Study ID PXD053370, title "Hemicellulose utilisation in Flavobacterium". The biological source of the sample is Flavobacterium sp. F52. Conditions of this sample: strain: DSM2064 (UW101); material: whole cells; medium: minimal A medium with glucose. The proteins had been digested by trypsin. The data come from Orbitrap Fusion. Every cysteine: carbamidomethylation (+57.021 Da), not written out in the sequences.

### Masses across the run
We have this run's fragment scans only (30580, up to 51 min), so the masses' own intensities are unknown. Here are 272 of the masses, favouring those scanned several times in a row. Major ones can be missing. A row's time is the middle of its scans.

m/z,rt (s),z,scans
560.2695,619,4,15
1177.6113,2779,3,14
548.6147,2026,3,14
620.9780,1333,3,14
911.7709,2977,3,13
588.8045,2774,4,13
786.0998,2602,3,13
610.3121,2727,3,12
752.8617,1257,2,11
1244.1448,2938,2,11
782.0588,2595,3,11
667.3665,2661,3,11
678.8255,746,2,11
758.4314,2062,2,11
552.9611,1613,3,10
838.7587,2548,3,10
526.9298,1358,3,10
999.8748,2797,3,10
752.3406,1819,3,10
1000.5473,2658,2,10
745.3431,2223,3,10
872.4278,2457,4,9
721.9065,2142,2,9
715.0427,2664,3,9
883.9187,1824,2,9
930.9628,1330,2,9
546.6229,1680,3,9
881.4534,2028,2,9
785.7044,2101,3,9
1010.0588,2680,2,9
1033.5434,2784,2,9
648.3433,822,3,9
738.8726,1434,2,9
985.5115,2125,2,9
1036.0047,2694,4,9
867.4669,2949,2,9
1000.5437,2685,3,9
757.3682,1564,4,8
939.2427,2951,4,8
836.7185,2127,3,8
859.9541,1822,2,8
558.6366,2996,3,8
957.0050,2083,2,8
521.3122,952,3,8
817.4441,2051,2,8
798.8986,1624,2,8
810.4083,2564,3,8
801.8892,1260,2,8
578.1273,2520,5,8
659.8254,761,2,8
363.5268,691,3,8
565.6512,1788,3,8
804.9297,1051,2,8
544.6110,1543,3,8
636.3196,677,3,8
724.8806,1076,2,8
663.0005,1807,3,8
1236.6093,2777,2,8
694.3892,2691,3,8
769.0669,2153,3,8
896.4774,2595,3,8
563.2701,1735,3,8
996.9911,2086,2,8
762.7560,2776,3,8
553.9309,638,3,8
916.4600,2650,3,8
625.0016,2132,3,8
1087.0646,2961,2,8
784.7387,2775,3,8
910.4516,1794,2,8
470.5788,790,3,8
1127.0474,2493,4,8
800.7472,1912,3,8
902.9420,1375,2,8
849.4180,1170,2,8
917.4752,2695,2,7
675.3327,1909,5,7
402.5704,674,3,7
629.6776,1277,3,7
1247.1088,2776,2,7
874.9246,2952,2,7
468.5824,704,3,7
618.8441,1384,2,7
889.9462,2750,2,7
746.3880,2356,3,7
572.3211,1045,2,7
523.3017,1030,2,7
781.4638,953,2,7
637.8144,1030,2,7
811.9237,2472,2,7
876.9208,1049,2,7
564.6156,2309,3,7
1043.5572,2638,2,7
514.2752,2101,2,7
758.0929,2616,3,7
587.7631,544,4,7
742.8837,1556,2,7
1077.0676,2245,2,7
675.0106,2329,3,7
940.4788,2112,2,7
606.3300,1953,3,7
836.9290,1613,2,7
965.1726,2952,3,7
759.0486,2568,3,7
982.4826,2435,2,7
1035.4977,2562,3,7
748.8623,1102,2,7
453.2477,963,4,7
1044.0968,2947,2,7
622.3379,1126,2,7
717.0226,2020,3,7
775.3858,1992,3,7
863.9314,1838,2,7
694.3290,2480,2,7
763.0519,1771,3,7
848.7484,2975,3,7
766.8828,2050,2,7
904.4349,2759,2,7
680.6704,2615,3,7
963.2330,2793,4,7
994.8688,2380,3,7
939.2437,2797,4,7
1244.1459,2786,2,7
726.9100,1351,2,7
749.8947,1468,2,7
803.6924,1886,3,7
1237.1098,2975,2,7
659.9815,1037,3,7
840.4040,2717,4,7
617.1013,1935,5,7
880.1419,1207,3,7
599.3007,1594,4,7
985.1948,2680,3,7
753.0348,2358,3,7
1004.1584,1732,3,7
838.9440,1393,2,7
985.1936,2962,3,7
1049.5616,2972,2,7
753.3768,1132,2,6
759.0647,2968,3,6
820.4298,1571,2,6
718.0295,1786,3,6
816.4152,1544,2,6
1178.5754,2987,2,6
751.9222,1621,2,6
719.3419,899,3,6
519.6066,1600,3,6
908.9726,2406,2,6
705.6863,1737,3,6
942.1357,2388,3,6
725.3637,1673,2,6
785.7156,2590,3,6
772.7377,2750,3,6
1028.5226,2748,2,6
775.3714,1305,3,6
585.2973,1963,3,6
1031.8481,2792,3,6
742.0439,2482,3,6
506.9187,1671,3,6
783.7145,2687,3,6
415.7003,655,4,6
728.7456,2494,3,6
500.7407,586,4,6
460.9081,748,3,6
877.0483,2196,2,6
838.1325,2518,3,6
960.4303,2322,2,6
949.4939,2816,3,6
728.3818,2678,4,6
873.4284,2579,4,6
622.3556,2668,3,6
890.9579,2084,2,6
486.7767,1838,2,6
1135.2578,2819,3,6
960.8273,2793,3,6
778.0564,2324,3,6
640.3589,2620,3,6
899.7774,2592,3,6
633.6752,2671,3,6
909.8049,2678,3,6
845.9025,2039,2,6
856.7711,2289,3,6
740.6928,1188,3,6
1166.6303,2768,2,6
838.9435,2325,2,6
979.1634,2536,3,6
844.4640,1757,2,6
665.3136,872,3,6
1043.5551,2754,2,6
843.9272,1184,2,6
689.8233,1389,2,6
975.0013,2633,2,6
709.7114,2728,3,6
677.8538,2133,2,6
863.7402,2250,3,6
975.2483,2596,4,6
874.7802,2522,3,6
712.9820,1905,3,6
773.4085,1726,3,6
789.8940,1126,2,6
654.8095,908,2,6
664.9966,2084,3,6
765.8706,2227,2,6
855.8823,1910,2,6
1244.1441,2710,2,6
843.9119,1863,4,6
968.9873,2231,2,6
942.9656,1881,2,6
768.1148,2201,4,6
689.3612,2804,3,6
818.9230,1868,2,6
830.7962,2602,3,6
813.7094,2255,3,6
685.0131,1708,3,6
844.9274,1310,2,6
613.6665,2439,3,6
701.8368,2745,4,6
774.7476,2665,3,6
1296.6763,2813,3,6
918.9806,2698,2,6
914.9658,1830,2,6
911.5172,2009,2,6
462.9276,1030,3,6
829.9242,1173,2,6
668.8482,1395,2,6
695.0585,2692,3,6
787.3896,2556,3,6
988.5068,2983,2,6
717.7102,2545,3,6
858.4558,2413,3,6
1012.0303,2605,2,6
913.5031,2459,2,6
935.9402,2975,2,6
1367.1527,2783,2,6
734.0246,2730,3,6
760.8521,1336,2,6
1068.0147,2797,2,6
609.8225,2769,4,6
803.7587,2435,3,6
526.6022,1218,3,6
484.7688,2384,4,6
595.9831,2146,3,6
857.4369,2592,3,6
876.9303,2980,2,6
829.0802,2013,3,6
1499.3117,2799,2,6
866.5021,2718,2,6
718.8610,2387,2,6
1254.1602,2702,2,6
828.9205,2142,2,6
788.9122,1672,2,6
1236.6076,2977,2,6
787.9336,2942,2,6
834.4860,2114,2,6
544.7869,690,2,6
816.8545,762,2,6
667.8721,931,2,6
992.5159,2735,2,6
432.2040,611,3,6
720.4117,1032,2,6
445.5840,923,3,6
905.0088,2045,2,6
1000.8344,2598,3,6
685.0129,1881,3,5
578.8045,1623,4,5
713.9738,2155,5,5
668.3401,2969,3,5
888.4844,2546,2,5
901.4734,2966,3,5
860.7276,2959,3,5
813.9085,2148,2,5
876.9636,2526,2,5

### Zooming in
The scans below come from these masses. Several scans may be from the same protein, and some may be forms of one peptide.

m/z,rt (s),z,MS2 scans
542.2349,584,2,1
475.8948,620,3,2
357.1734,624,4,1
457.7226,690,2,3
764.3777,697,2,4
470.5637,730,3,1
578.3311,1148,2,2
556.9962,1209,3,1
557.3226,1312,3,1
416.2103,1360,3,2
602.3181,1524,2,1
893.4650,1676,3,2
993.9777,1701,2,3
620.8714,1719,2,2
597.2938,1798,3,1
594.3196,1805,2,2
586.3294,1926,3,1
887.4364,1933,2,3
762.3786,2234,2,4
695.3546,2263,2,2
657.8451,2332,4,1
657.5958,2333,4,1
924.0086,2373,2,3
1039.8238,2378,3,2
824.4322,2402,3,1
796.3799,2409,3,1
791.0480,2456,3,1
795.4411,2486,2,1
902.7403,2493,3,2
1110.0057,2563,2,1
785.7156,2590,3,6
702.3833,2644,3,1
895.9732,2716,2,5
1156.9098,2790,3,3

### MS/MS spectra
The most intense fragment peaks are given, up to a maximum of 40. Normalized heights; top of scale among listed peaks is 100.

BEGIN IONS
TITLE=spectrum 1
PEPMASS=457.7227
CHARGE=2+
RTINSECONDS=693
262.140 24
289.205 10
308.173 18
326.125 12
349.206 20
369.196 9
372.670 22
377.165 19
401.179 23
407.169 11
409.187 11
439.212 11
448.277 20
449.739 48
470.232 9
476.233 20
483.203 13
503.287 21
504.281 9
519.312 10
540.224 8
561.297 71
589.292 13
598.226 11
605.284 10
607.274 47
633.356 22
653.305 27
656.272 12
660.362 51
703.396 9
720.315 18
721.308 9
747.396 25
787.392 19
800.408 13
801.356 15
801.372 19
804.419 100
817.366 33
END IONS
Proposed peptide: LGHMVDDK 99%
Assignments: [(262.14, "y2+"), (308.17, "b3+"), (326.13, "internal GHM"), (372.67, "y6++"), (377.17, "y3+"), (401.18, "y7++"), (439.21, "b4+"), (476.23, "y4+"), (483.20, "internal HMVD"), (607.27, "y5+"), (653.31, "b6+"), (801.36, "y7+")]

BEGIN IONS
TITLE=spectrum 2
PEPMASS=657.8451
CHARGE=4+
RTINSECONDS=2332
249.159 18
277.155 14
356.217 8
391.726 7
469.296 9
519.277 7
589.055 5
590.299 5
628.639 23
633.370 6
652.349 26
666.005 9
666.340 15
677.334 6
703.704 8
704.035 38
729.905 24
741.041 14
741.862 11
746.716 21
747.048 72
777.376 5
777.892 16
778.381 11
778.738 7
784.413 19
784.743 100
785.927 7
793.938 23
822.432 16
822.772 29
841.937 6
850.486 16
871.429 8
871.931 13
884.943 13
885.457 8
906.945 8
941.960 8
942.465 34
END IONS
Proposed peptide: YLIELIN[+0.9840]SKAEIDDIDHLSNRR 85% or YLIELINSKAEIDDIDHLSNRR at M+1 10%
Either deamidation, or the instrument picked a heavier isotope.
Assignments for the leading candidate: [(249.16, "a2+"), (277.16, "b2+"), (356.22, "internal LIE"), (391.73, "y6++"), (469.30, "internal LIEL"), (519.28, "b4+"), (590.30, "y15+++"), (628.64, "y16+++"), (666.34, "y17+++"), (677.33, "y11++"), (704.04, "y18+++"), (741.86, "y12++"), (747.05, "y19+++"), (777.38, "y13++"), (784.74, "y20+++"), (822.43, "y21+++"), (822.77, "y21+++ isotope"), (884.94, "y15++"), (942.47, "y16++")]

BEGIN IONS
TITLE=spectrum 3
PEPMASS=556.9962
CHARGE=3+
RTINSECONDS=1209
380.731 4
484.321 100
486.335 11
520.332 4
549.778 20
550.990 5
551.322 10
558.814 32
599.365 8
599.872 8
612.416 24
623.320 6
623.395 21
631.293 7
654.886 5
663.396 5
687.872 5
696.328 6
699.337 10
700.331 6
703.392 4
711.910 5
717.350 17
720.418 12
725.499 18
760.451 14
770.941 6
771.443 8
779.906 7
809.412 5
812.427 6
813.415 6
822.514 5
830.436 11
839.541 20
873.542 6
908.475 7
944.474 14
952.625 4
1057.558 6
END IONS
Proposed peptide: KTNQGTSINLKPIVR 99%
Assignments: [(484.32, "y4+"), (520.33, "y9++"), (550.99, "precursor-H2O+++"), (551.32, "precursor-NH3+++"), (599.37, "y11++"), (599.87, "y11++ isotope"), (612.42, "y5+"), (654.89, "y12-NH3++"), (663.40, "y12++"), (699.34, "b7-H2O+"), (711.91, "y13-NH3++"), (717.35, "b7+"), (720.42, "y13++"), (725.50, "y6+"), (770.94, "y14++"), (771.44, "y14++ isotope"), (812.43, "b8-H2O+"), (822.51, "y7-NH3+"), (830.44, "b8+"), (839.54, "y7+"), (944.47, "b9+"), (952.63, "y8+"), (1057.56, "b10+")]

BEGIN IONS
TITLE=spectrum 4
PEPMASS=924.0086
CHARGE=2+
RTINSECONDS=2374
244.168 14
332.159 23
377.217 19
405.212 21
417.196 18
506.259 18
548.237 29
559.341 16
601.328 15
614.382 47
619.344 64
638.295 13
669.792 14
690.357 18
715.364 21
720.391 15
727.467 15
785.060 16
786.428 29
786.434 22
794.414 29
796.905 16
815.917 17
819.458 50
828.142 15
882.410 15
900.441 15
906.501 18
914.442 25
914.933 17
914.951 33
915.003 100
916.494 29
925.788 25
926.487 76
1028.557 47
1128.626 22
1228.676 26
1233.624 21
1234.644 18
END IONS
Proposed peptide: EKFTITVGDELPSGILK 98%
Assignments: [(377.22, "a3+"), (405.21, "b3+"), (506.26, "b4+"), (601.33, "b5-H2O+"), (614.38, "y6+"), (619.34, "b5+"), (720.39, "b6+"), (727.47, "y7+"), (786.43, "y15-H2O++"), (794.41, "b15++"), (819.46, "b7+"), (915.00, "precursor-H2O++"), (1028.56, "y10+"), (1228.68, "y12+"), (1233.62, "b11+")]

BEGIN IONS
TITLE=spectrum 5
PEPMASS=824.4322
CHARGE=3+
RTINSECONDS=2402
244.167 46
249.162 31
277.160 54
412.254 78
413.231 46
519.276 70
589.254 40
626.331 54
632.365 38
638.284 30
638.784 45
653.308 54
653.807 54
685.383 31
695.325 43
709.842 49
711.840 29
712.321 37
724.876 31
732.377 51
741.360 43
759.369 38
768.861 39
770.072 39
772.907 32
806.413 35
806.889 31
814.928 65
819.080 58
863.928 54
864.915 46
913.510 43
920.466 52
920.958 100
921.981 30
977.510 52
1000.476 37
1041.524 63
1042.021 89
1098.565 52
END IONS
Compared with scan 2, this peptide measures about 157.08 Da lighter. The peaks in common include scan 2's b4+. Shifted by that mass, divided by the ion's charge: that scan's y16++ to 863.93 (y15++ here), y20+++ to 732.38 (y19+++ here), y21+++ to 770.07 (y20+++ here).
Proposed peptide: YLIELINSKAEIDDIDHLSNR 90%
Assignments: [(249.16, "a2+"), (519.28, "b4+"), (626.33, "y5+"), (632.37, "b5+"), (685.38, "b12-H2O++"), (732.38, "y19+++"), (741.36, "y6+"), (770.07, "y20+++"), (806.89, "y14++"), (863.93, "y15++"), (920.47, "y16++"), (1041.52, "y18++"), (1042.02, "y18++ isotope")]

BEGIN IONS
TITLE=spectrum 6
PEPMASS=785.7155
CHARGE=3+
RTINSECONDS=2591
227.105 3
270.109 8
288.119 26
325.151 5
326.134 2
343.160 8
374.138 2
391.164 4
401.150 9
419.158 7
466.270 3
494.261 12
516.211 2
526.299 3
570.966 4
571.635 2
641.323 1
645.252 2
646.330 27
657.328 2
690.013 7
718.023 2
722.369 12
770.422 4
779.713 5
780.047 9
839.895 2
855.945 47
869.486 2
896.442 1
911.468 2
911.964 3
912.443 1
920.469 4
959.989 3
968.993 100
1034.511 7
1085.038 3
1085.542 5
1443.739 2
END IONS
Proposed peptide: GETMPEPGLPESFNVLMHELK 99%
Assignments: [(270.11, "b3-H2O+"), (288.12, "b3+"), (391.16, "a4+"), (401.15, "b4-H2O+"), (419.16, "b4+"), (494.26, "internal PEPGL"), (516.21, "b5+"), (526.30, "y4+"), (645.25, "b6+"), (657.33, "y5+"), (690.01, "y18+++"), (722.37, "y12++"), (770.42, "y6+"), (779.71, "precursor-H2O+++"), (780.05, "precursor-NH3+++"), (855.95, "y15++"), (869.49, "y7+"), (911.47, "y16-H2O++"), (911.96, "y16-NH3++"), (920.47, "y16++"), (959.99, "y17-H2O++"), (968.99, "y17++"), (1034.51, "y18++"), (1085.04, "y19++"), (1085.54, "y19++ isotope"), (1443.74, "y12+")]

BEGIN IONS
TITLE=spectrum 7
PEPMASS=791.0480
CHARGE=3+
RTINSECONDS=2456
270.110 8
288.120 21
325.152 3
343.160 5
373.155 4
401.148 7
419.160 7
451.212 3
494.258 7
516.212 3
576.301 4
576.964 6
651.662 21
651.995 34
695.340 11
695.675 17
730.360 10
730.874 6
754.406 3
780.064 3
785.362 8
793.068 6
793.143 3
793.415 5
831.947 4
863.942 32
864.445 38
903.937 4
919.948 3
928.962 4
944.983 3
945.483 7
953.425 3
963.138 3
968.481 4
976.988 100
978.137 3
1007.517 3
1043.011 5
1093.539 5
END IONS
Against scan 6, this peptide measures about 16.00 Da heavier. Recurring here: scan 6's b3+, b4+ and b5+. Moved by the same mass, divided by the ion's charge: scan 6's y12++ to 730.36, y15++ to 863.94, y17++ to 976.99, y18+++ to 695.34.
Proposed peptide: GETMPEPGLPESFNVLM[+15.9949]HELK 90%
Assignments: [(270.11, "b3-H2O+"), (288.12, "b3+"), (401.15, "b4-H2O+"), (419.16, "b4+"), (494.26, "internal PEPGL"), (516.21, "b5+"), (695.34, "y18+++"), (695.68, "y18+++ isotope"), (730.36, "y12++"), (785.36, "precursor-NH3+++"), (831.95, "y15-CH4SO++"), (863.94, "y15++"), (864.45, "y15++ isotope"), (919.95, "y16-NH3++"), (968.48, "y17-NH3++"), (976.99, "y17++")]

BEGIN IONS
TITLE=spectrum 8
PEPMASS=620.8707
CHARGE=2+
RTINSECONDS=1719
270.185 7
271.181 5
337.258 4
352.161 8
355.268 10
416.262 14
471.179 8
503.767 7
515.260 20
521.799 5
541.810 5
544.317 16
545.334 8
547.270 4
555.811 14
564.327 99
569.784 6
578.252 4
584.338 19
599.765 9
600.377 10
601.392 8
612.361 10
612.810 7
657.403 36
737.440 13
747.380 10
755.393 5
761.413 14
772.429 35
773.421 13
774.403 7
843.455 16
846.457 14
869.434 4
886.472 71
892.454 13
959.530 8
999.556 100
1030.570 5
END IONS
Proposed peptide: IKLNDLQGALR 99%
Assignments: [(337.26, "b3-H2O+"), (355.27, "b3+"), (416.26, "y4+"), (544.32, "y5+"), (555.81, "y10-NH3++"), (564.33, "y10++"), (584.34, "b5+"), (612.36, "precursor-NH3++"), (657.40, "y6+"), (772.43, "y7+"), (886.47, "y8+"), (999.56, "y9+")]

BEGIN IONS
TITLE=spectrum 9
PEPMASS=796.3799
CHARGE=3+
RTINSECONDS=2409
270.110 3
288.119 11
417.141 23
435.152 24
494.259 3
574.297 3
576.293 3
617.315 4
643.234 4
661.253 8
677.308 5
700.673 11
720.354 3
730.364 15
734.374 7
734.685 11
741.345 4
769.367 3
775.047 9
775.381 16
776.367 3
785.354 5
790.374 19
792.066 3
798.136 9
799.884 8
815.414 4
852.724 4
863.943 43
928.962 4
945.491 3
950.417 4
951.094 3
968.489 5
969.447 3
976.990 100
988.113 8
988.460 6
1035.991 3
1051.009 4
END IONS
Against scan 7, the neutral mass is about 16.00 Da heavier. The peaks in common include scan 7's b3+, y12++, y15++ and y17++. Shifted by that mass, divided by the ion's charge: scan 7's b4+ to 435.15, y18+++ to 700.67.
Proposed peptide: GETM[+15.9949]PEPGLPESFNVLM[+15.9949]HELK 90%
Assignments: [(270.11, "b3-H2O+"), (288.12, "b3+"), (417.14, "b4-H2O+"), (435.15, "b4+"), (494.26, "internal PEPGL"), (617.32, "y10++"), (643.23, "b6-H2O+"), (661.25, "b6+"), (700.67, "y18+++"), (730.36, "y12++"), (775.05, "precursor-CH4SO+++"), (775.38, "precursor-CH4SO+++ isotope"), (790.37, "precursor-H2O+++"), (815.41, "y14++"), (863.94, "y15++"), (968.49, "y17-NH3++"), (976.99, "y17++")]

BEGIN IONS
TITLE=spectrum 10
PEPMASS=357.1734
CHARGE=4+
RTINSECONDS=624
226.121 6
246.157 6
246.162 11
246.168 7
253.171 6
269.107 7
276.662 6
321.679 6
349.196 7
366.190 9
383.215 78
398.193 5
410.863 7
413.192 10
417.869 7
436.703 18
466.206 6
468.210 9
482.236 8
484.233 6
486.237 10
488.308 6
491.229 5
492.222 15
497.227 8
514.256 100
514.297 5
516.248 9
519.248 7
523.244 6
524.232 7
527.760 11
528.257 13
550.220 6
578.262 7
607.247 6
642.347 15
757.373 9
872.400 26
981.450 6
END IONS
Proposed peptide: LGHM[+15.9949]VDDKMHAR 99%
Assignments: [(246.16, "y2+"), (269.11, "internal MH"), (321.68, "y5++"), (366.19, "y3-NH3+"), (383.22, "y3+"), (436.70, "y7++"), (486.24, "y8++"), (497.23, "y4-NH3+"), (514.26, "y4+"), (642.35, "y5+"), (757.37, "y6+"), (872.40, "y7+")]

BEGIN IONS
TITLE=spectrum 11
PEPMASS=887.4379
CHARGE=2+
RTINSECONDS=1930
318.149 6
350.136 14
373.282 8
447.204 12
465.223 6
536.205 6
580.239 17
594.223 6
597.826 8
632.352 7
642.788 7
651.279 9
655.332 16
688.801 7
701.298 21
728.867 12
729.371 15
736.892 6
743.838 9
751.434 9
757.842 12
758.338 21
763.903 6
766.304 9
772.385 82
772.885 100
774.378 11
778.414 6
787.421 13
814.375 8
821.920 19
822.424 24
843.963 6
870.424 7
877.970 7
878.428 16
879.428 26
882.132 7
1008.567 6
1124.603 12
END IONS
Proposed peptide: MVSFDADEKTYNLIK 99%
Assignments: [(318.15, "b3+"), (350.14, "internal SFD"), (373.28, "y3+"), (447.20, "b4-H2O+"), (465.22, "b4+"), (580.24, "b5+"), (597.83, "y10++"), (651.28, "b6+"), (655.33, "y11++"), (701.30, "b12++"), (728.87, "y12++"), (729.37, "y12++ isotope"), (751.43, "y6+"), (757.84, "b13++"), (758.34, "b13++ isotope"), (766.30, "b7+"), (772.39, "y13++"), (772.89, "y13++ isotope"), (814.38, "b14++"), (821.92, "y14++"), (822.42, "y14++ isotope"), (878.43, "precursor-H2O++"), (1008.57, "y8+")]

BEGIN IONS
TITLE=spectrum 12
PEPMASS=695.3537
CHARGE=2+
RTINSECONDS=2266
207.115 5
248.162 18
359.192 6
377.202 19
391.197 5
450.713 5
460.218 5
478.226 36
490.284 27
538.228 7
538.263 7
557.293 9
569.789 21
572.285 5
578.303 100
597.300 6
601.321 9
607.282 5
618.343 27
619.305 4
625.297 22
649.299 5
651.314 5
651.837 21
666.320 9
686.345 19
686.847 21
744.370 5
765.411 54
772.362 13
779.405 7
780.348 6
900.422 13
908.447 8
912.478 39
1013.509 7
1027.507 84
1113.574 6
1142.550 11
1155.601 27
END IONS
Proposed peptide: SFKDFFQLETK 99%
Assignments: [(207.12, "a2+"), (248.16, "y2+"), (359.19, "y3-H2O+"), (377.20, "y3+"), (391.20, "internal FKD"), (450.71, "b7++"), (460.22, "b4-H2O+"), (478.23, "b4+"), (490.28, "y4+"), (538.23, "internal DFFQ"), (538.26, "internal FKDF"), (569.79, "y9-NH3++"), (578.30, "y9++"), (597.30, "a5+"), (601.32, "y5-NH3+"), (607.28, "b5-H2O+"), (618.34, "y5+"), (625.30, "b5+"), (651.84, "y10++"), (686.35, "precursor-H2O++"), (686.85, "precursor-NH3++"), (744.37, "a6+"), (765.41, "y6+"), (772.36, "b6+"), (900.42, "b7+"), (912.48, "y7+"), (1013.51, "b8+"), (1027.51, "y8+"), (1142.55, "b9+"), (1155.60, "y9+")]

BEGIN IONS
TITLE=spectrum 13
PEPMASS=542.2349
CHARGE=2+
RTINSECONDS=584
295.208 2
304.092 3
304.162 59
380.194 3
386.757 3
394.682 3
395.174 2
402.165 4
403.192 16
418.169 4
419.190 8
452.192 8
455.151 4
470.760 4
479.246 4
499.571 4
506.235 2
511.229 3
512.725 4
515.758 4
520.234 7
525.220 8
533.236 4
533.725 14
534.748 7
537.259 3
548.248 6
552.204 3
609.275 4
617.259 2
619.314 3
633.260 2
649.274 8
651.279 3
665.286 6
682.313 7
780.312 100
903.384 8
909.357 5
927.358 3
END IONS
Proposed peptide: YDRTEDER 98%
Assignments: [(304.16, "y2+"), (394.68, "y6-NH3++"), (402.17, "y3-NH3+"), (403.19, "y6++"), (418.17, "b3-NH3+"), (419.19, "y3+"), (452.19, "y7-NH3++"), (533.24, "precursor-H2O++"), (533.73, "precursor-NH3++"), (649.27, "y5+"), (665.29, "b5+"), (780.31, "b6+"), (903.38, "y7-NH3+"), (909.36, "b7+")]

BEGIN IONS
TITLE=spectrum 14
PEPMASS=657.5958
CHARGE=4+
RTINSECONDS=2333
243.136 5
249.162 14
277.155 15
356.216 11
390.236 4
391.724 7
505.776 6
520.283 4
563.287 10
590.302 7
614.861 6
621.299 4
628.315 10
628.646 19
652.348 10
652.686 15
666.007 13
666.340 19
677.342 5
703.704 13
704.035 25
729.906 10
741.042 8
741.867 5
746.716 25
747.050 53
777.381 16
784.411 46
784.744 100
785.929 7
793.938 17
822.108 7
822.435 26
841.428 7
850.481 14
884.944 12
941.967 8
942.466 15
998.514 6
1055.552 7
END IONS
Compared with scan 2, this peptide measures about 1.00 Da lighter. The peaks in common include scan 2's b2+, y6++, y11++, y12++, y13++, y15++ and y15+++. Moved by the same mass, divided by the ion's charge: scan 2's y16++ to 941.97, y16+++ to 628.32, y17+++ to 666.01, y18+++ to 703.70, y19+++ to 746.72.
Proposed peptide: YLIELINSKAEIDDIDHLSNRR 99%
Assignments: [(249.16, "a2+"), (277.16, "b2+"), (356.22, "internal LIE"), (390.24, "b3+"), (391.72, "y6++"), (505.78, "y8++"), (563.29, "y9++"), (590.30, "y15+++"), (628.32, "y16+++"), (628.65, "y16+++ isotope"), (666.01, "y17+++"), (666.34, "y17+++ isotope"), (677.34, "y11++"), (703.70, "y18+++"), (704.04, "y18+++ isotope"), (741.87, "y12++"), (746.72, "y19+++"), (747.05, "y19+++ isotope"), (777.38, "y13++"), (784.41, "y20+++"), (784.74, "y20+++ isotope"), (822.11, "y21+++"), (841.43, "y14++"), (884.94, "y15++"), (941.97, "y16++"), (942.47, "y16++ isotope"), (998.51, "y17++")]

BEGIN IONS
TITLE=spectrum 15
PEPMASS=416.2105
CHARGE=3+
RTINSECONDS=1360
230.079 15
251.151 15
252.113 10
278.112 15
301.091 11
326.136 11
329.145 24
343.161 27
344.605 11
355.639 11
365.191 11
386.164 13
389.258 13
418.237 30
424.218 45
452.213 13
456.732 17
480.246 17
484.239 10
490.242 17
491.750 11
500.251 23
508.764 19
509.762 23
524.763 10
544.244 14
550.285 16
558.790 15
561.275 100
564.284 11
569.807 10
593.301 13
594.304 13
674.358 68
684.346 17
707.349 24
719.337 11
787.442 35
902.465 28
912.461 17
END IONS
Proposed peptide: MVNDLIHNYK 99%
Assignments: [(251.15, "internal IH"), (278.11, "internal NY"), (329.15, "internal VND"), (343.16, "internal NDL"), (365.19, "internal IHN"), (424.22, "y3+"), (500.25, "y8-NH3++"), (508.76, "y8++"), (544.24, "y4-NH3+"), (561.28, "y4+"), (674.36, "y5+"), (787.44, "y6+"), (902.47, "y7+")]

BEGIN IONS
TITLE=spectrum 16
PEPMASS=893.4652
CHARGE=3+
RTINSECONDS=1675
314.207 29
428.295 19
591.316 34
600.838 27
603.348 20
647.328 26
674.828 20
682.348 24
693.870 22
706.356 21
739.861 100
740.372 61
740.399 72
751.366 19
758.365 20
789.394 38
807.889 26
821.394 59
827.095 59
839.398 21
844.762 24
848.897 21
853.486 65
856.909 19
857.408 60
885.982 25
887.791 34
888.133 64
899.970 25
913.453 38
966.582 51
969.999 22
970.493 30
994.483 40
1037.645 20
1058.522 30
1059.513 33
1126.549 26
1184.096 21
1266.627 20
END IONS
Proposed peptide: SILLHKEDNNQADYAIIHNTLQK 99%
Assignments: [(314.21, "b3+"), (600.84, "y10++"), (603.35, "y5+"), (682.35, "b12++"), (693.87, "y12++"), (739.86, "b13++"), (740.40, "y6+"), (821.39, "b14++"), (853.49, "y7+"), (856.91, "b15++"), (887.79, "precursor-NH3+++"), (888.13, "precursor-NH3+++ isotope"), (913.45, "b16++"), (966.58, "y8+"), (970.00, "b17++"), (970.49, "b17++ isotope"), (1126.55, "y19++"), (1266.63, "b22++")]

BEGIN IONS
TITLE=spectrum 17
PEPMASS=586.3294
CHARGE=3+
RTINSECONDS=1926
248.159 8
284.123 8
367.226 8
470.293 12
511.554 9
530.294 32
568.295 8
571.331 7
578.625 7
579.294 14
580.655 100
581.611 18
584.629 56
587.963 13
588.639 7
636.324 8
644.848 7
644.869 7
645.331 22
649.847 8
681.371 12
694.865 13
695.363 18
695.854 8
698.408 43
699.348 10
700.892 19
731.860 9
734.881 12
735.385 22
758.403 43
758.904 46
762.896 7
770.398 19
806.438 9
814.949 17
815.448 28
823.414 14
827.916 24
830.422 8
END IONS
Proposed peptide: KLDLDIPMDKQVLTK 90%
Assignments: [(248.16, "y2+"), (470.29, "b4+"), (530.29, "y9++"), (568.30, "b5-NH3+"), (580.66, "precursor-NH3+++"), (681.37, "b6-NH3+"), (698.41, "b6+"), (699.35, "internal PMDKQV"), (700.89, "y12++"), (758.40, "y13++"), (758.90, "y13++ isotope"), (806.44, "y14-NH3++"), (814.95, "y14++"), (815.45, "y14++ isotope")]

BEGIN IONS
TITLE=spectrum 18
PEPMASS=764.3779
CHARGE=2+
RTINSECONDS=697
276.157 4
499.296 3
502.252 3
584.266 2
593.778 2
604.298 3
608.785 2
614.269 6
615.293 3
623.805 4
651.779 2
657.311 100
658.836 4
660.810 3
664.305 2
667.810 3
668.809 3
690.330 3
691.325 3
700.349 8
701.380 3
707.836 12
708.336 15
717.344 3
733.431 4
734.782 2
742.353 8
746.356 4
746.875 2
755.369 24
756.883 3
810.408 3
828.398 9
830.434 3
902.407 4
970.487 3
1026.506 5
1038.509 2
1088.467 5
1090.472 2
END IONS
Proposed peptide: ITPKGESDPTPEEK 99%
Assignments: [(276.16, "y2+"), (502.25, "y4+"), (608.79, "y11++"), (657.31, "y12++"), (691.33, "b13++"), (700.35, "y6+"), (707.84, "y13++"), (708.34, "y13++ isotope"), (755.37, "precursor-H2O++"), (828.40, "b8+"), (902.41, "y8+"), (1026.51, "b10+"), (1088.47, "y10+")]

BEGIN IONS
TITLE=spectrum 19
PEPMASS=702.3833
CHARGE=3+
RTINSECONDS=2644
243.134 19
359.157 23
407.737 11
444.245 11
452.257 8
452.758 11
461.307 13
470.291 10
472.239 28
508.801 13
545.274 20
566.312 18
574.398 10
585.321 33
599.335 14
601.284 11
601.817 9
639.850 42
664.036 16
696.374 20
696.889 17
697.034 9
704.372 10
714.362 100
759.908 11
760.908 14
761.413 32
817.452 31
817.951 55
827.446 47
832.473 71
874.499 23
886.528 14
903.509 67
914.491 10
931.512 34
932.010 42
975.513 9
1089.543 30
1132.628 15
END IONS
Proposed peptide: DKDILEIFDLAEEIKVSK 99%
Assignments: [(243.13, "internal LE"), (359.16, "b3+"), (407.74, "y7-H2O++"), (444.25, "a4+"), (452.26, "y8++"), (461.31, "y4+"), (472.24, "b4+"), (508.80, "y9++"), (545.27, "b9++"), (566.31, "y10++"), (585.32, "b5+"), (601.82, "b10++"), (639.85, "y11++"), (664.04, "y17+++"), (696.37, "precursor-H2O+++"), (714.36, "b6+"), (760.91, "y13++"), (817.45, "y14++"), (817.95, "y14++ isotope"), (827.45, "b7+"), (832.47, "y7+"), (903.51, "y8+"), (931.51, "y16++"), (932.01, "y16++ isotope"), (1089.54, "b9+")]

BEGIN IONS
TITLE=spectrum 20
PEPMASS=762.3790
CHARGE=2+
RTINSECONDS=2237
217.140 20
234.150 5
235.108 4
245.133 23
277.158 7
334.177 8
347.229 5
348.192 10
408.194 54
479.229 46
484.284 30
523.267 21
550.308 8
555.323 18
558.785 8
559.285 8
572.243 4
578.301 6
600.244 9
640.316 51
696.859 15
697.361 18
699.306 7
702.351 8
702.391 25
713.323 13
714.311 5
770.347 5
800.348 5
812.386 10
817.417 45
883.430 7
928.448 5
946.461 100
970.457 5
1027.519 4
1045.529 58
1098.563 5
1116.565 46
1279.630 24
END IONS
Proposed peptide: MLYAVEDFAHLSK 99%
Assignments: [(217.14, "a2+"), (235.11, "internal YA"), (245.13, "b2+"), (334.18, "internal YAV"), (347.23, "y3+"), (348.19, "internal LYA"), (408.19, "b3+"), (479.23, "b4+"), (484.28, "y4+"), (523.27, "y9++"), (550.31, "a5+"), (555.32, "y5+"), (558.79, "y10++"), (559.29, "y10++ isotope"), (578.30, "b5+"), (640.32, "y11++"), (696.86, "y12++"), (697.36, "y12++ isotope"), (702.39, "y6+"), (817.42, "y7+"), (928.45, "y8-H2O+"), (946.46, "y8+"), (1027.52, "y9-H2O+"), (1045.53, "y9+"), (1098.56, "y10-H2O+"), (1116.57, "y10+"), (1279.63, "y11+")]

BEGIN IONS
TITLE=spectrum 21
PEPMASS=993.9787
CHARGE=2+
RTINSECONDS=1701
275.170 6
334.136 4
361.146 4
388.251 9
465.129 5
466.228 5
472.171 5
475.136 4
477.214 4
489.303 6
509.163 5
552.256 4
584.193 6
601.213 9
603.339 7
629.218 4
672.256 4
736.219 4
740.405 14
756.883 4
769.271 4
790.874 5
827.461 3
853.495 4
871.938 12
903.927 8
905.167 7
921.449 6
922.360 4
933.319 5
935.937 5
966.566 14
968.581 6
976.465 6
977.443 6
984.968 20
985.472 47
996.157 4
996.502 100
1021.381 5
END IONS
Compared with scan 16, the neutral mass is about 691.43 Da lighter. The peaks in common include scan 16's y5+, y6+, y7+ and y8+.
Proposed peptide: EDNNQADYAIIHNTLQK 99%
Assignments: [(275.17, "y2+"), (388.25, "y3+"), (489.30, "y4+"), (584.19, "b5-NH3+"), (601.21, "b5+"), (603.34, "y5+"), (672.26, "b6+"), (740.41, "y6+"), (769.27, "b7-H2O+"), (853.50, "y7+"), (871.94, "y15++"), (933.32, "b8-NH3+"), (966.57, "y8+"), (984.97, "precursor-H2O++"), (985.47, "precursor-NH3++"), (1021.38, "b9+")]

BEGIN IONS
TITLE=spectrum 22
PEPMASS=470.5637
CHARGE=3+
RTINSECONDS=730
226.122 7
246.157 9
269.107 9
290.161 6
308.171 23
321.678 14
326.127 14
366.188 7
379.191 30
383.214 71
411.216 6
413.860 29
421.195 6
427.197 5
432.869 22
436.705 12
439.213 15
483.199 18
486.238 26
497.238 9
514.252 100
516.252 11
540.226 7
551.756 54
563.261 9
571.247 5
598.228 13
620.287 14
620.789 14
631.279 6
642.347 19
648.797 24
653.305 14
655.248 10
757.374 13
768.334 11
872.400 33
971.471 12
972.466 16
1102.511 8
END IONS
Relative to scan 10, this peptide measures about 16.00 Da lighter. Shared peaks include that scan's y3+, y4+, y5+, y5++, y6+, y7+, y7++ and y8++.
Proposed peptide: LGHMVDDKMHAR 99%
Assignments: [(246.16, "y2+"), (269.11, "internal HM"), (290.16, "b3-H2O+"), (308.17, "b3+"), (321.68, "y5++"), (326.13, "internal GHM"), (366.19, "y3-NH3+"), (379.19, "y6++"), (383.21, "y3+"), (411.22, "a4+"), (413.86, "y10+++"), (421.20, "b4-H2O+"), (432.87, "y11+++"), (436.71, "y7++"), (439.21, "b4+"), (483.20, "internal HMVD"), (486.24, "y8++"), (514.25, "y4+"), (551.76, "y9++"), (620.29, "y10++"), (620.79, "y10++ isotope"), (642.35, "y5+"), (648.80, "y11++"), (653.31, "b6+"), (757.37, "y6+"), (768.33, "b7+"), (872.40, "y7+"), (971.47, "y8+"), (1102.51, "y9+")]

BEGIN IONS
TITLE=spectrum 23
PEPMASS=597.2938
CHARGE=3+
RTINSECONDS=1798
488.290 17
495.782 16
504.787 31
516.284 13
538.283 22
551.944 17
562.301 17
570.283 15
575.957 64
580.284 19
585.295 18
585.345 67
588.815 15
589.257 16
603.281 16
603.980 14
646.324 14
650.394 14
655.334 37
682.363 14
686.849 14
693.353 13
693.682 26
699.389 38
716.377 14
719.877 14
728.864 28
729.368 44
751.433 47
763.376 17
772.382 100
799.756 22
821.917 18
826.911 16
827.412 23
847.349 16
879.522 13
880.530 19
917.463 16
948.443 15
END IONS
Compared with scan 11, the neutral mass is about 16.00 Da heavier. Shared peaks include that scan's y6+, y11++, y12++, y13++ and y14++.
Proposed peptide: M[+15.9949]VSFDADEKTYNLIK 99%
Assignments: [(495.78, "y8-H2O++"), (504.79, "y8++"), (562.30, "y9++"), (575.96, "precursor-CH4SO+++"), (588.82, "y10-H2O++"), (646.32, "y11-H2O++"), (655.33, "y11++"), (728.86, "y12++"), (729.37, "y12++ isotope"), (751.43, "y6+"), (763.38, "y13-H2O++"), (772.38, "y13++"), (821.92, "y14++"), (847.35, "b8-CH4SO+"), (879.52, "y7+")]

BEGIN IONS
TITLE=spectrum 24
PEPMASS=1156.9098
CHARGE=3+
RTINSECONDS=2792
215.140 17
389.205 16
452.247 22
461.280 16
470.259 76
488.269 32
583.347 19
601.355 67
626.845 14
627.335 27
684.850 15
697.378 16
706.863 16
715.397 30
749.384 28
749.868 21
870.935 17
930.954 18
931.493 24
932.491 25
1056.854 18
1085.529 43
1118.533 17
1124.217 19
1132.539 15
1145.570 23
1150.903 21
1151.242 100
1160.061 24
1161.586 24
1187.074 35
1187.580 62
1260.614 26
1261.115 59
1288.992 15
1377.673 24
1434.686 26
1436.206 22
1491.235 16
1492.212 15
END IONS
Proposed peptide: TLSSVINSFFGTNQLSQFMDQTNPLAEITHK 90%
Assignments: [(215.14, "b2+"), (389.21, "b4+"), (470.26, "b5-H2O+"), (488.27, "b5+"), (583.35, "b6-H2O+"), (601.36, "b6+"), (627.34, "y5+"), (697.38, "b7-H2O+"), (715.40, "b7+"), (749.38, "y13++"), (931.49, "b9-H2O+"), (932.49, "b9-H2O+ isotope"), (1085.53, "y29+++"), (1150.90, "precursor-H2O+++"), (1151.24, "precursor-NH3+++"), (1187.07, "y21++"), (1187.58, "y21++ isotope"), (1260.61, "y22++"), (1261.12, "y22++ isotope"), (1377.67, "y24++"), (1434.69, "y25++"), (1491.24, "y26++")]

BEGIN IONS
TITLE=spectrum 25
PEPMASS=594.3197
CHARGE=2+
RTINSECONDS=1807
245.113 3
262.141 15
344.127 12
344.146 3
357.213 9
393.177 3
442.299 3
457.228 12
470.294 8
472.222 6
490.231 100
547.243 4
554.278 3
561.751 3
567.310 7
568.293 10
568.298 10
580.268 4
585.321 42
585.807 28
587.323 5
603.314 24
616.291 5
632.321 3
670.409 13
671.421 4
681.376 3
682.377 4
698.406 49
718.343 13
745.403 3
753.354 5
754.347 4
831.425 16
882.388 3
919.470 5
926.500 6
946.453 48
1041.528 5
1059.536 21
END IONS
Proposed peptide: KLDLDIPMDK 99%
Assignments: [(245.11, "y2-NH3+"), (262.14, "y2+"), (344.13, "internal PMD"), (344.15, "internal DLD"), (357.21, "b3+"), (393.18, "y3+"), (442.30, "a4+"), (457.23, "internal LDLD"), (470.29, "b4+"), (472.22, "y4-H2O+"), (490.23, "y4+"), (567.31, "b5-H2O+"), (568.30, "b5-NH3+"), (585.32, "b5+"), (585.81, "precursor-NH3++"), (603.31, "y5+"), (670.41, "a6+"), (681.38, "b6-NH3+"), (698.41, "b6+"), (718.34, "y6+"), (831.43, "y7+"), (926.50, "b8+"), (946.45, "y8+"), (1041.53, "b9+"), (1059.54, "y9+")]

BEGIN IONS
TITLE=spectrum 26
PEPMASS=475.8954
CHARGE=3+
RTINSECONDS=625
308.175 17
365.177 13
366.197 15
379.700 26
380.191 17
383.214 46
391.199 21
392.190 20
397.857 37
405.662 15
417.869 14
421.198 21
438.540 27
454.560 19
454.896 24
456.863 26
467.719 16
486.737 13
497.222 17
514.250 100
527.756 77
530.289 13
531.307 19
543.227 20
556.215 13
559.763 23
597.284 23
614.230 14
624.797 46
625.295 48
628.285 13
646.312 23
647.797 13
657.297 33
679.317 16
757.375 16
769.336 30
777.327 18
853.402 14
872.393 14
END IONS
Same neutral mass as scan 10, at another charge and at about the same time. Shared peaks include that scan's y3+, y4+, y6+ and y7+.
Proposed peptide: LGHM[+15.9949]VDDKMHAR 99%
Assignments: [(308.18, "b3+"), (383.21, "y3+"), (454.56, "precursor-CH4SO+++"), (454.90, "precursor-CH4SO+++ isotope"), (497.22, "y4-NH3+"), (514.25, "y4+"), (527.76, "y9-CH4SO++"), (559.76, "y9++"), (628.29, "y10++"), (647.80, "y11-H2O++"), (757.38, "y6+"), (872.39, "y7+")]

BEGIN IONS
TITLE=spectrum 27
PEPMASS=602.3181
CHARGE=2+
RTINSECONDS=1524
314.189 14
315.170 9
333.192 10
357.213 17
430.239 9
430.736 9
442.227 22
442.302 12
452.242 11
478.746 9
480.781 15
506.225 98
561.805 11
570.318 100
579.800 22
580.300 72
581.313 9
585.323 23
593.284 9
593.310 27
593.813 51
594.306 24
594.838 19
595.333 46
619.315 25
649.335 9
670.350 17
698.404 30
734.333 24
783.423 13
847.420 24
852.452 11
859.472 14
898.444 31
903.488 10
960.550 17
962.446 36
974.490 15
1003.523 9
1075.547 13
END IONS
Relative to scan 25, the neutral mass is about 16.00 Da heavier. Recurring here: that scan's b3+, b5+ and b6+. Shifted by that mass: scan 25's y4+ to 506.23, y5+ to 619.32, y6+ to 734.33, y7+ to 847.42, y8+ to 962.45.
Proposed peptide: KLDLDIPM[+15.9949]DK 99%
Assignments: [(357.21, "b3+"), (442.23, "y4-CH4SO+"), (506.23, "y4+"), (570.32, "precursor-CH4SO++"), (585.32, "b5+"), (593.31, "precursor-H2O++"), (619.32, "y5+"), (698.40, "b6+"), (734.33, "y6+"), (783.42, "y7-CH4SO+"), (847.42, "y7+"), (898.44, "y8-CH4SO+"), (962.45, "y8+")]

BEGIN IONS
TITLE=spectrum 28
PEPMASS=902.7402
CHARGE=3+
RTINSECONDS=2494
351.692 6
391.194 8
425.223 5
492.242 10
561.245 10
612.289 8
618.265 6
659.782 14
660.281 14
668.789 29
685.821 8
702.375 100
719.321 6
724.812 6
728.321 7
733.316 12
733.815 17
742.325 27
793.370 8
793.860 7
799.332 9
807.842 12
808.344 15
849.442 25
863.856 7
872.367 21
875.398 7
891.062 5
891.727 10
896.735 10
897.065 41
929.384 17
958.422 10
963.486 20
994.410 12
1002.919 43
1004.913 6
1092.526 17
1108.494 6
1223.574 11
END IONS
Proposed peptide: SDERGNEGLYNTFMENFPITDTR 99%
Assignments: [(351.69, "y6++"), (391.19, "y3+"), (425.22, "y7++"), (492.24, "y4+"), (561.25, "b10++"), (612.29, "y10++"), (618.27, "b11++"), (659.78, "b12-H2O++"), (660.28, "b12-NH3++"), (668.79, "b12++"), (685.82, "y11++"), (702.38, "y6+"), (733.32, "b13-H2O++"), (733.82, "b13-NH3++"), (742.33, "b13++"), (793.37, "y13++"), (799.33, "b14-NH3++"), (807.84, "b14++"), (808.34, "b14++ isotope"), (849.44, "y7+"), (863.86, "b15-NH3++"), (872.37, "b15++"), (896.74, "precursor-H2O+++"), (897.07, "precursor-NH3+++"), (929.38, "b16++"), (958.42, "b9+"), (963.49, "y8+"), (994.41, "b17-NH3++"), (1002.92, "b17++"), (1092.53, "y9+"), (1223.57, "y10+")]

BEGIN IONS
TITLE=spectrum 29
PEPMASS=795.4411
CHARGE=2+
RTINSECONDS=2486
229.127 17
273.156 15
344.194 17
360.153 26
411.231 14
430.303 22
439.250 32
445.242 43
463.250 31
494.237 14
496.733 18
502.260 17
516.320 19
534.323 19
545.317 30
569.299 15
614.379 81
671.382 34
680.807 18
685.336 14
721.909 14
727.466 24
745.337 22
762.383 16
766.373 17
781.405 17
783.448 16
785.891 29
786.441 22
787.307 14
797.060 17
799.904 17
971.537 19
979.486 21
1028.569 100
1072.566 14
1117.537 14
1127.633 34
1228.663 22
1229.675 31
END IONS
Compared with scan 4, the neutral mass is about 257.13 Da lighter. The peaks in common include that scan's y6+, y7+, y10+ and y12+. Shifted by that mass: that scan's b6+ to 463.25 (b4+ here).
Proposed peptide: FTITVGDELPSGILK 99%
Assignments: [(344.19, "b3-H2O+"), (430.30, "y4+"), (445.24, "b4-H2O+"), (463.25, "b4+"), (614.38, "y6+"), (671.38, "y13++"), (721.91, "y14++"), (727.47, "y7+"), (786.44, "precursor-H2O++"), (971.54, "y9+"), (1028.57, "y10+"), (1127.63, "y11+"), (1228.66, "y12+"), (1229.68, "y12+ isotope")]

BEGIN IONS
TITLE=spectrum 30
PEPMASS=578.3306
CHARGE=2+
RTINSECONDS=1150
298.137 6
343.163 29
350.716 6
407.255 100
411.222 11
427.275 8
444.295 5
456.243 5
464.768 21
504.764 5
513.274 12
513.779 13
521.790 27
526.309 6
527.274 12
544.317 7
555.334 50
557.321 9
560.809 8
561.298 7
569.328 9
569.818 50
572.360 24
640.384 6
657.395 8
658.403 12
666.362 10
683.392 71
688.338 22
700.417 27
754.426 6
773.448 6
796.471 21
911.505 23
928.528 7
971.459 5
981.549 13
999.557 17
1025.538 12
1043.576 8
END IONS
Proposed peptide: LNDLQGALRR 99%
Assignments: [(343.16, "b3+"), (350.72, "y6++"), (407.26, "y7++"), (427.28, "y3-NH3+"), (456.24, "b4+"), (464.77, "y8++"), (513.27, "y9-NH3++"), (513.78, "y9-NH3++ isotope"), (521.79, "y9++"), (555.33, "y5-NH3+"), (569.33, "precursor-H2O++"), (569.82, "precursor-NH3++"), (572.36, "y5+"), (683.39, "y6-NH3+"), (700.42, "y6+"), (796.47, "y7-NH3+"), (911.51, "y8-NH3+"), (928.53, "y8+"), (981.55, "b9+"), (1025.54, "y9-NH3+")]

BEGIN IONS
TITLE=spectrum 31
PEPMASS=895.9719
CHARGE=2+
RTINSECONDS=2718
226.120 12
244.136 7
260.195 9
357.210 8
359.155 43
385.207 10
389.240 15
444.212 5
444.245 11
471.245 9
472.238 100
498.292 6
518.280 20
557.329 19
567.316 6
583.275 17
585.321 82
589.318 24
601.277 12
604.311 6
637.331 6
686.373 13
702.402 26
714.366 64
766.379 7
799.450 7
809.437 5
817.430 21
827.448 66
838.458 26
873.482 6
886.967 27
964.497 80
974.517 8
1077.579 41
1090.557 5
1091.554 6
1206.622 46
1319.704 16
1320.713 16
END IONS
Against scan 19, the neutral mass is about 314.20 Da lighter. Shared peaks include that scan's b3+, b4+, b5+, b6+ and b7+. Moved by the same mass: that scan's y7+ to 518.28 (y4+ here), y8+ to 589.32 (y5+ here).
Proposed peptide: DKDILEIFDLAEEIK 99%
Assignments: [(226.12, "b2-H2O+"), (260.20, "y2+"), (357.21, "internal KDI"), (359.16, "b3+"), (389.24, "y3+"), (444.25, "a4+"), (471.25, "internal DILE"), (472.24, "b4+"), (518.28, "y4+"), (557.33, "a5+"), (567.32, "b5-H2O+"), (585.32, "b5+"), (589.32, "y5+"), (637.33, "b11++"), (686.37, "a6+"), (702.40, "y6+"), (714.37, "b6+"), (766.38, "b13++"), (799.45, "a7+"), (809.44, "b7-H2O+"), (817.43, "y7+"), (827.45, "b7+"), (838.46, "y14++"), (886.97, "precursor-H2O++"), (964.50, "y8+"), (974.52, "b8+"), (1077.58, "y9+"), (1206.62, "y10+"), (1319.70, "y11+"), (1320.71, "y11+ isotope")]

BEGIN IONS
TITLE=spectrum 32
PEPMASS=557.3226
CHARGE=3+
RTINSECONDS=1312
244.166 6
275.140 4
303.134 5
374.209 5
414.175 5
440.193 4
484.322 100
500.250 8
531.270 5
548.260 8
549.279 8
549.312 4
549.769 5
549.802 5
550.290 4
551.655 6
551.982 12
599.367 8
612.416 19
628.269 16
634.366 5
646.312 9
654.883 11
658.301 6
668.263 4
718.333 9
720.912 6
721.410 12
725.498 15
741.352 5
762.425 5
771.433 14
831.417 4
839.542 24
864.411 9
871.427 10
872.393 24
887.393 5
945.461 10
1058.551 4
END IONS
Relative to scan 3, the neutral mass is about 0.98 Da heavier. Recurring here: that scan's y4+, y5+, y6+, y7+ and y11++. Moved by the same mass, divided by the ion's charge: scan 3's b7+ to 718.33, b8+ to 831.42, b9+ to 945.46, b10+ to 1058.55, y13++ to 720.91.
Proposed peptide: KTN[+0.9840]QGTSINLKPIVR 85% or KTNQ[+0.9840]GTSINLKPIVR 15%
The site of the modification is ambiguous.
Assignments for the leading candidate: [(484.32, "y4+"), (599.37, "y11++"), (612.42, "y5+"), (654.88, "y12-NH3++"), (718.33, "b7+"), (720.91, "y13++"), (725.50, "y6+"), (762.43, "y14-H2O++"), (771.43, "y14++"), (831.42, "b8+"), (839.54, "y7+"), (945.46, "b9+"), (1058.55, "b10+")]

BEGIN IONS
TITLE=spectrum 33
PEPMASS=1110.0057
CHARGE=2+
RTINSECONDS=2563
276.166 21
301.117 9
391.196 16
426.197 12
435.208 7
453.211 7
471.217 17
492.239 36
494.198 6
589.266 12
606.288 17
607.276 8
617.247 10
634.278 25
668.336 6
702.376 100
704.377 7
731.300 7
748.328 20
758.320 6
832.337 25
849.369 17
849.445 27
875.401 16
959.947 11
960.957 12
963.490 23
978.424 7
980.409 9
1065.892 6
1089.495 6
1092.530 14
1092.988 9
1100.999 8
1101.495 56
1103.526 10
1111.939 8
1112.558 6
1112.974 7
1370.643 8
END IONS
Compared with scan 28, the neutral mass is about 487.20 Da lighter. The peaks in common include scan 28's y3+, y4+, y6+, y7+, y8+ and y9+. Shifted by that mass: scan 28's b9+ to 471.22 (b5+ here).
Proposed peptide: GNEGLYNTFMENFPITDTR 99%
Assignments: [(276.17, "y2+"), (301.12, "b3+"), (391.20, "y3+"), (453.21, "b5-H2O+"), (471.22, "b5+"), (492.24, "y4+"), (606.29, "a6+"), (617.25, "b6-NH3+"), (634.28, "b6+"), (702.38, "y6+"), (731.30, "b7-NH3+"), (748.33, "b7+"), (832.34, "b8-NH3+"), (849.37, "b8+"), (849.45, "y7+"), (959.95, "y16++"), (963.49, "y8+"), (978.42, "b9-H2O+"), (1092.53, "y9+"), (1101.00, "precursor-H2O++"), (1101.50, "precursor-NH3++"), (1370.64, "y11+")]

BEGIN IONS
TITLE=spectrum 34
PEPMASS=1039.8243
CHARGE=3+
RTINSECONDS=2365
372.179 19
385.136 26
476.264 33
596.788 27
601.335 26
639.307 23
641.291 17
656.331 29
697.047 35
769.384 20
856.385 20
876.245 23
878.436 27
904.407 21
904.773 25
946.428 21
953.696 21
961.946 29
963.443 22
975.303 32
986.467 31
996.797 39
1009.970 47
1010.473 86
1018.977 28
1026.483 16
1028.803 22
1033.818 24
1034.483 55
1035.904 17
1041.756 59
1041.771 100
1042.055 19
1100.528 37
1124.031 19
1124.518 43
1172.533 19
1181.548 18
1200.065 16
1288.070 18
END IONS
Proposed peptide: LGNEELTNDIPNVSEEATKDLDEN[+0.9840]GMIR 35%
Assignments: [(372.18, "internal EEL"), (476.26, "y4+"), (639.31, "b6-NH3+"), (656.33, "b6+"), (904.41, "y16++"), (1009.97, "y18++"), (1010.47, "y18++ isotope"), (1018.98, "b19-H2O++"), (1033.82, "precursor-H2O+++"), (1124.03, "y20++"), (1172.53, "y21-NH3++")]

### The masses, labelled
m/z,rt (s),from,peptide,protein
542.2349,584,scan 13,YDRTEDER,rpoB
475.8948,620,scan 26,LGHM[+15.9949]VDDKMHAR,rpoB
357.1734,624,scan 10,LGHM[+15.9949]VDDKMHAR,rpoB
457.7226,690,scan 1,LGHMVDDK,rpoB
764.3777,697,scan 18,ITPKGESDPTPEEK,rpoB
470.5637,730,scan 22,LGHMVDDKMHAR,rpoB
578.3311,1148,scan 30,LNDLQGALRR,rpoB
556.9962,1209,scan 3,KTNQGTSINLKPIVR,rpoB
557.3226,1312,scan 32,KTN[+0.9840]QGTSINLKPIVR (site uncertain),rpoB
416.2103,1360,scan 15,MVNDLIHNYK,rpoB
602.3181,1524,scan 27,KLDLDIPM[+15.9949]DK,rpoB
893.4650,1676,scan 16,SILLHKEDNNQADYAIIHNTLQK,rpoB
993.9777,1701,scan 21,EDNNQADYAIIHNTLQK,rpoB
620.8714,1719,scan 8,IKLNDLQGALR,rpoB
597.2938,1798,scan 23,M[+15.9949]VSFDADEKTYNLIK,rpoB
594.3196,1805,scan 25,KLDLDIPMDK,rpoB
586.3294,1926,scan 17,KLDLDIPMDKQVLTK,rpoB
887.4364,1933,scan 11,MVSFDADEKTYNLIK,rpoB
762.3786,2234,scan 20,MLYAVEDFAHLSK,rpoB
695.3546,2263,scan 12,SFKDFFQLETK,rpoB
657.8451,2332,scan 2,YLIELIN[+0.9840]SKAEIDDIDHLSNRR,rpoB
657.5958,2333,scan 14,YLIELINSKAEIDDIDHLSNRR,rpoB
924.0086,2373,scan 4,EKFTITVGDELPSGILK,rpoB
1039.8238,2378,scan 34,LGNEELTNDIPNVSEEATKDLDEN[+0.9840]GMIR (only a guess),"rpoB, if the peptide is right"
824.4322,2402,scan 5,YLIELINSKAEIDDIDHLSNR,rpoB
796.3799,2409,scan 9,GETM[+15.9949]PEPGLPESFNVLM[+15.9949]HELK,rpoB
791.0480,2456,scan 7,GETMPEPGLPESFNVLM[+15.9949]HELK,rpoB
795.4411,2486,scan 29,FTITVGDELPSGILK,rpoB
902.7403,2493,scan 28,SDERGNEGLYNTFMENFPITDTR,rpoB
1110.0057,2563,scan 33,GNEGLYNTFMENFPITDTR,rpoB
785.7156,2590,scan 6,GETMPEPGLPESFNVLMHELK,rpoB
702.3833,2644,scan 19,DKDILEIFDLAEEIKVSK,rpoB
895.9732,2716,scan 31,DKDILEIFDLAEEIK,rpoB
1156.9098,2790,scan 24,TLSSVINSFFGTNQLSQFMDQTNPLAEITHK,rpoB

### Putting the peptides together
- Scans 1, 2, 3, 4, 5, 6, 7, 8, 9, 10, 11, 12, 13, 14, 15, 16, 17, 18, 19, 20, 21, 22, 23, 24, 25, 26, 27, 28, 29, 30, 31, 32 and 33: 25 peptides of DNA-directed RNA polymerase subunit beta (rpoB, A0A444W1D3, Flavobacterium anhuiense). These scans cover residues 30-63, 212-229, 291-313, 368-382, 391-412, 457-487, 698-720, 723-737, 852-865, 969-981, 993-1031, 1164-1175 and 1240-1260 of its 1270 residues. Scan 34 may belong here too.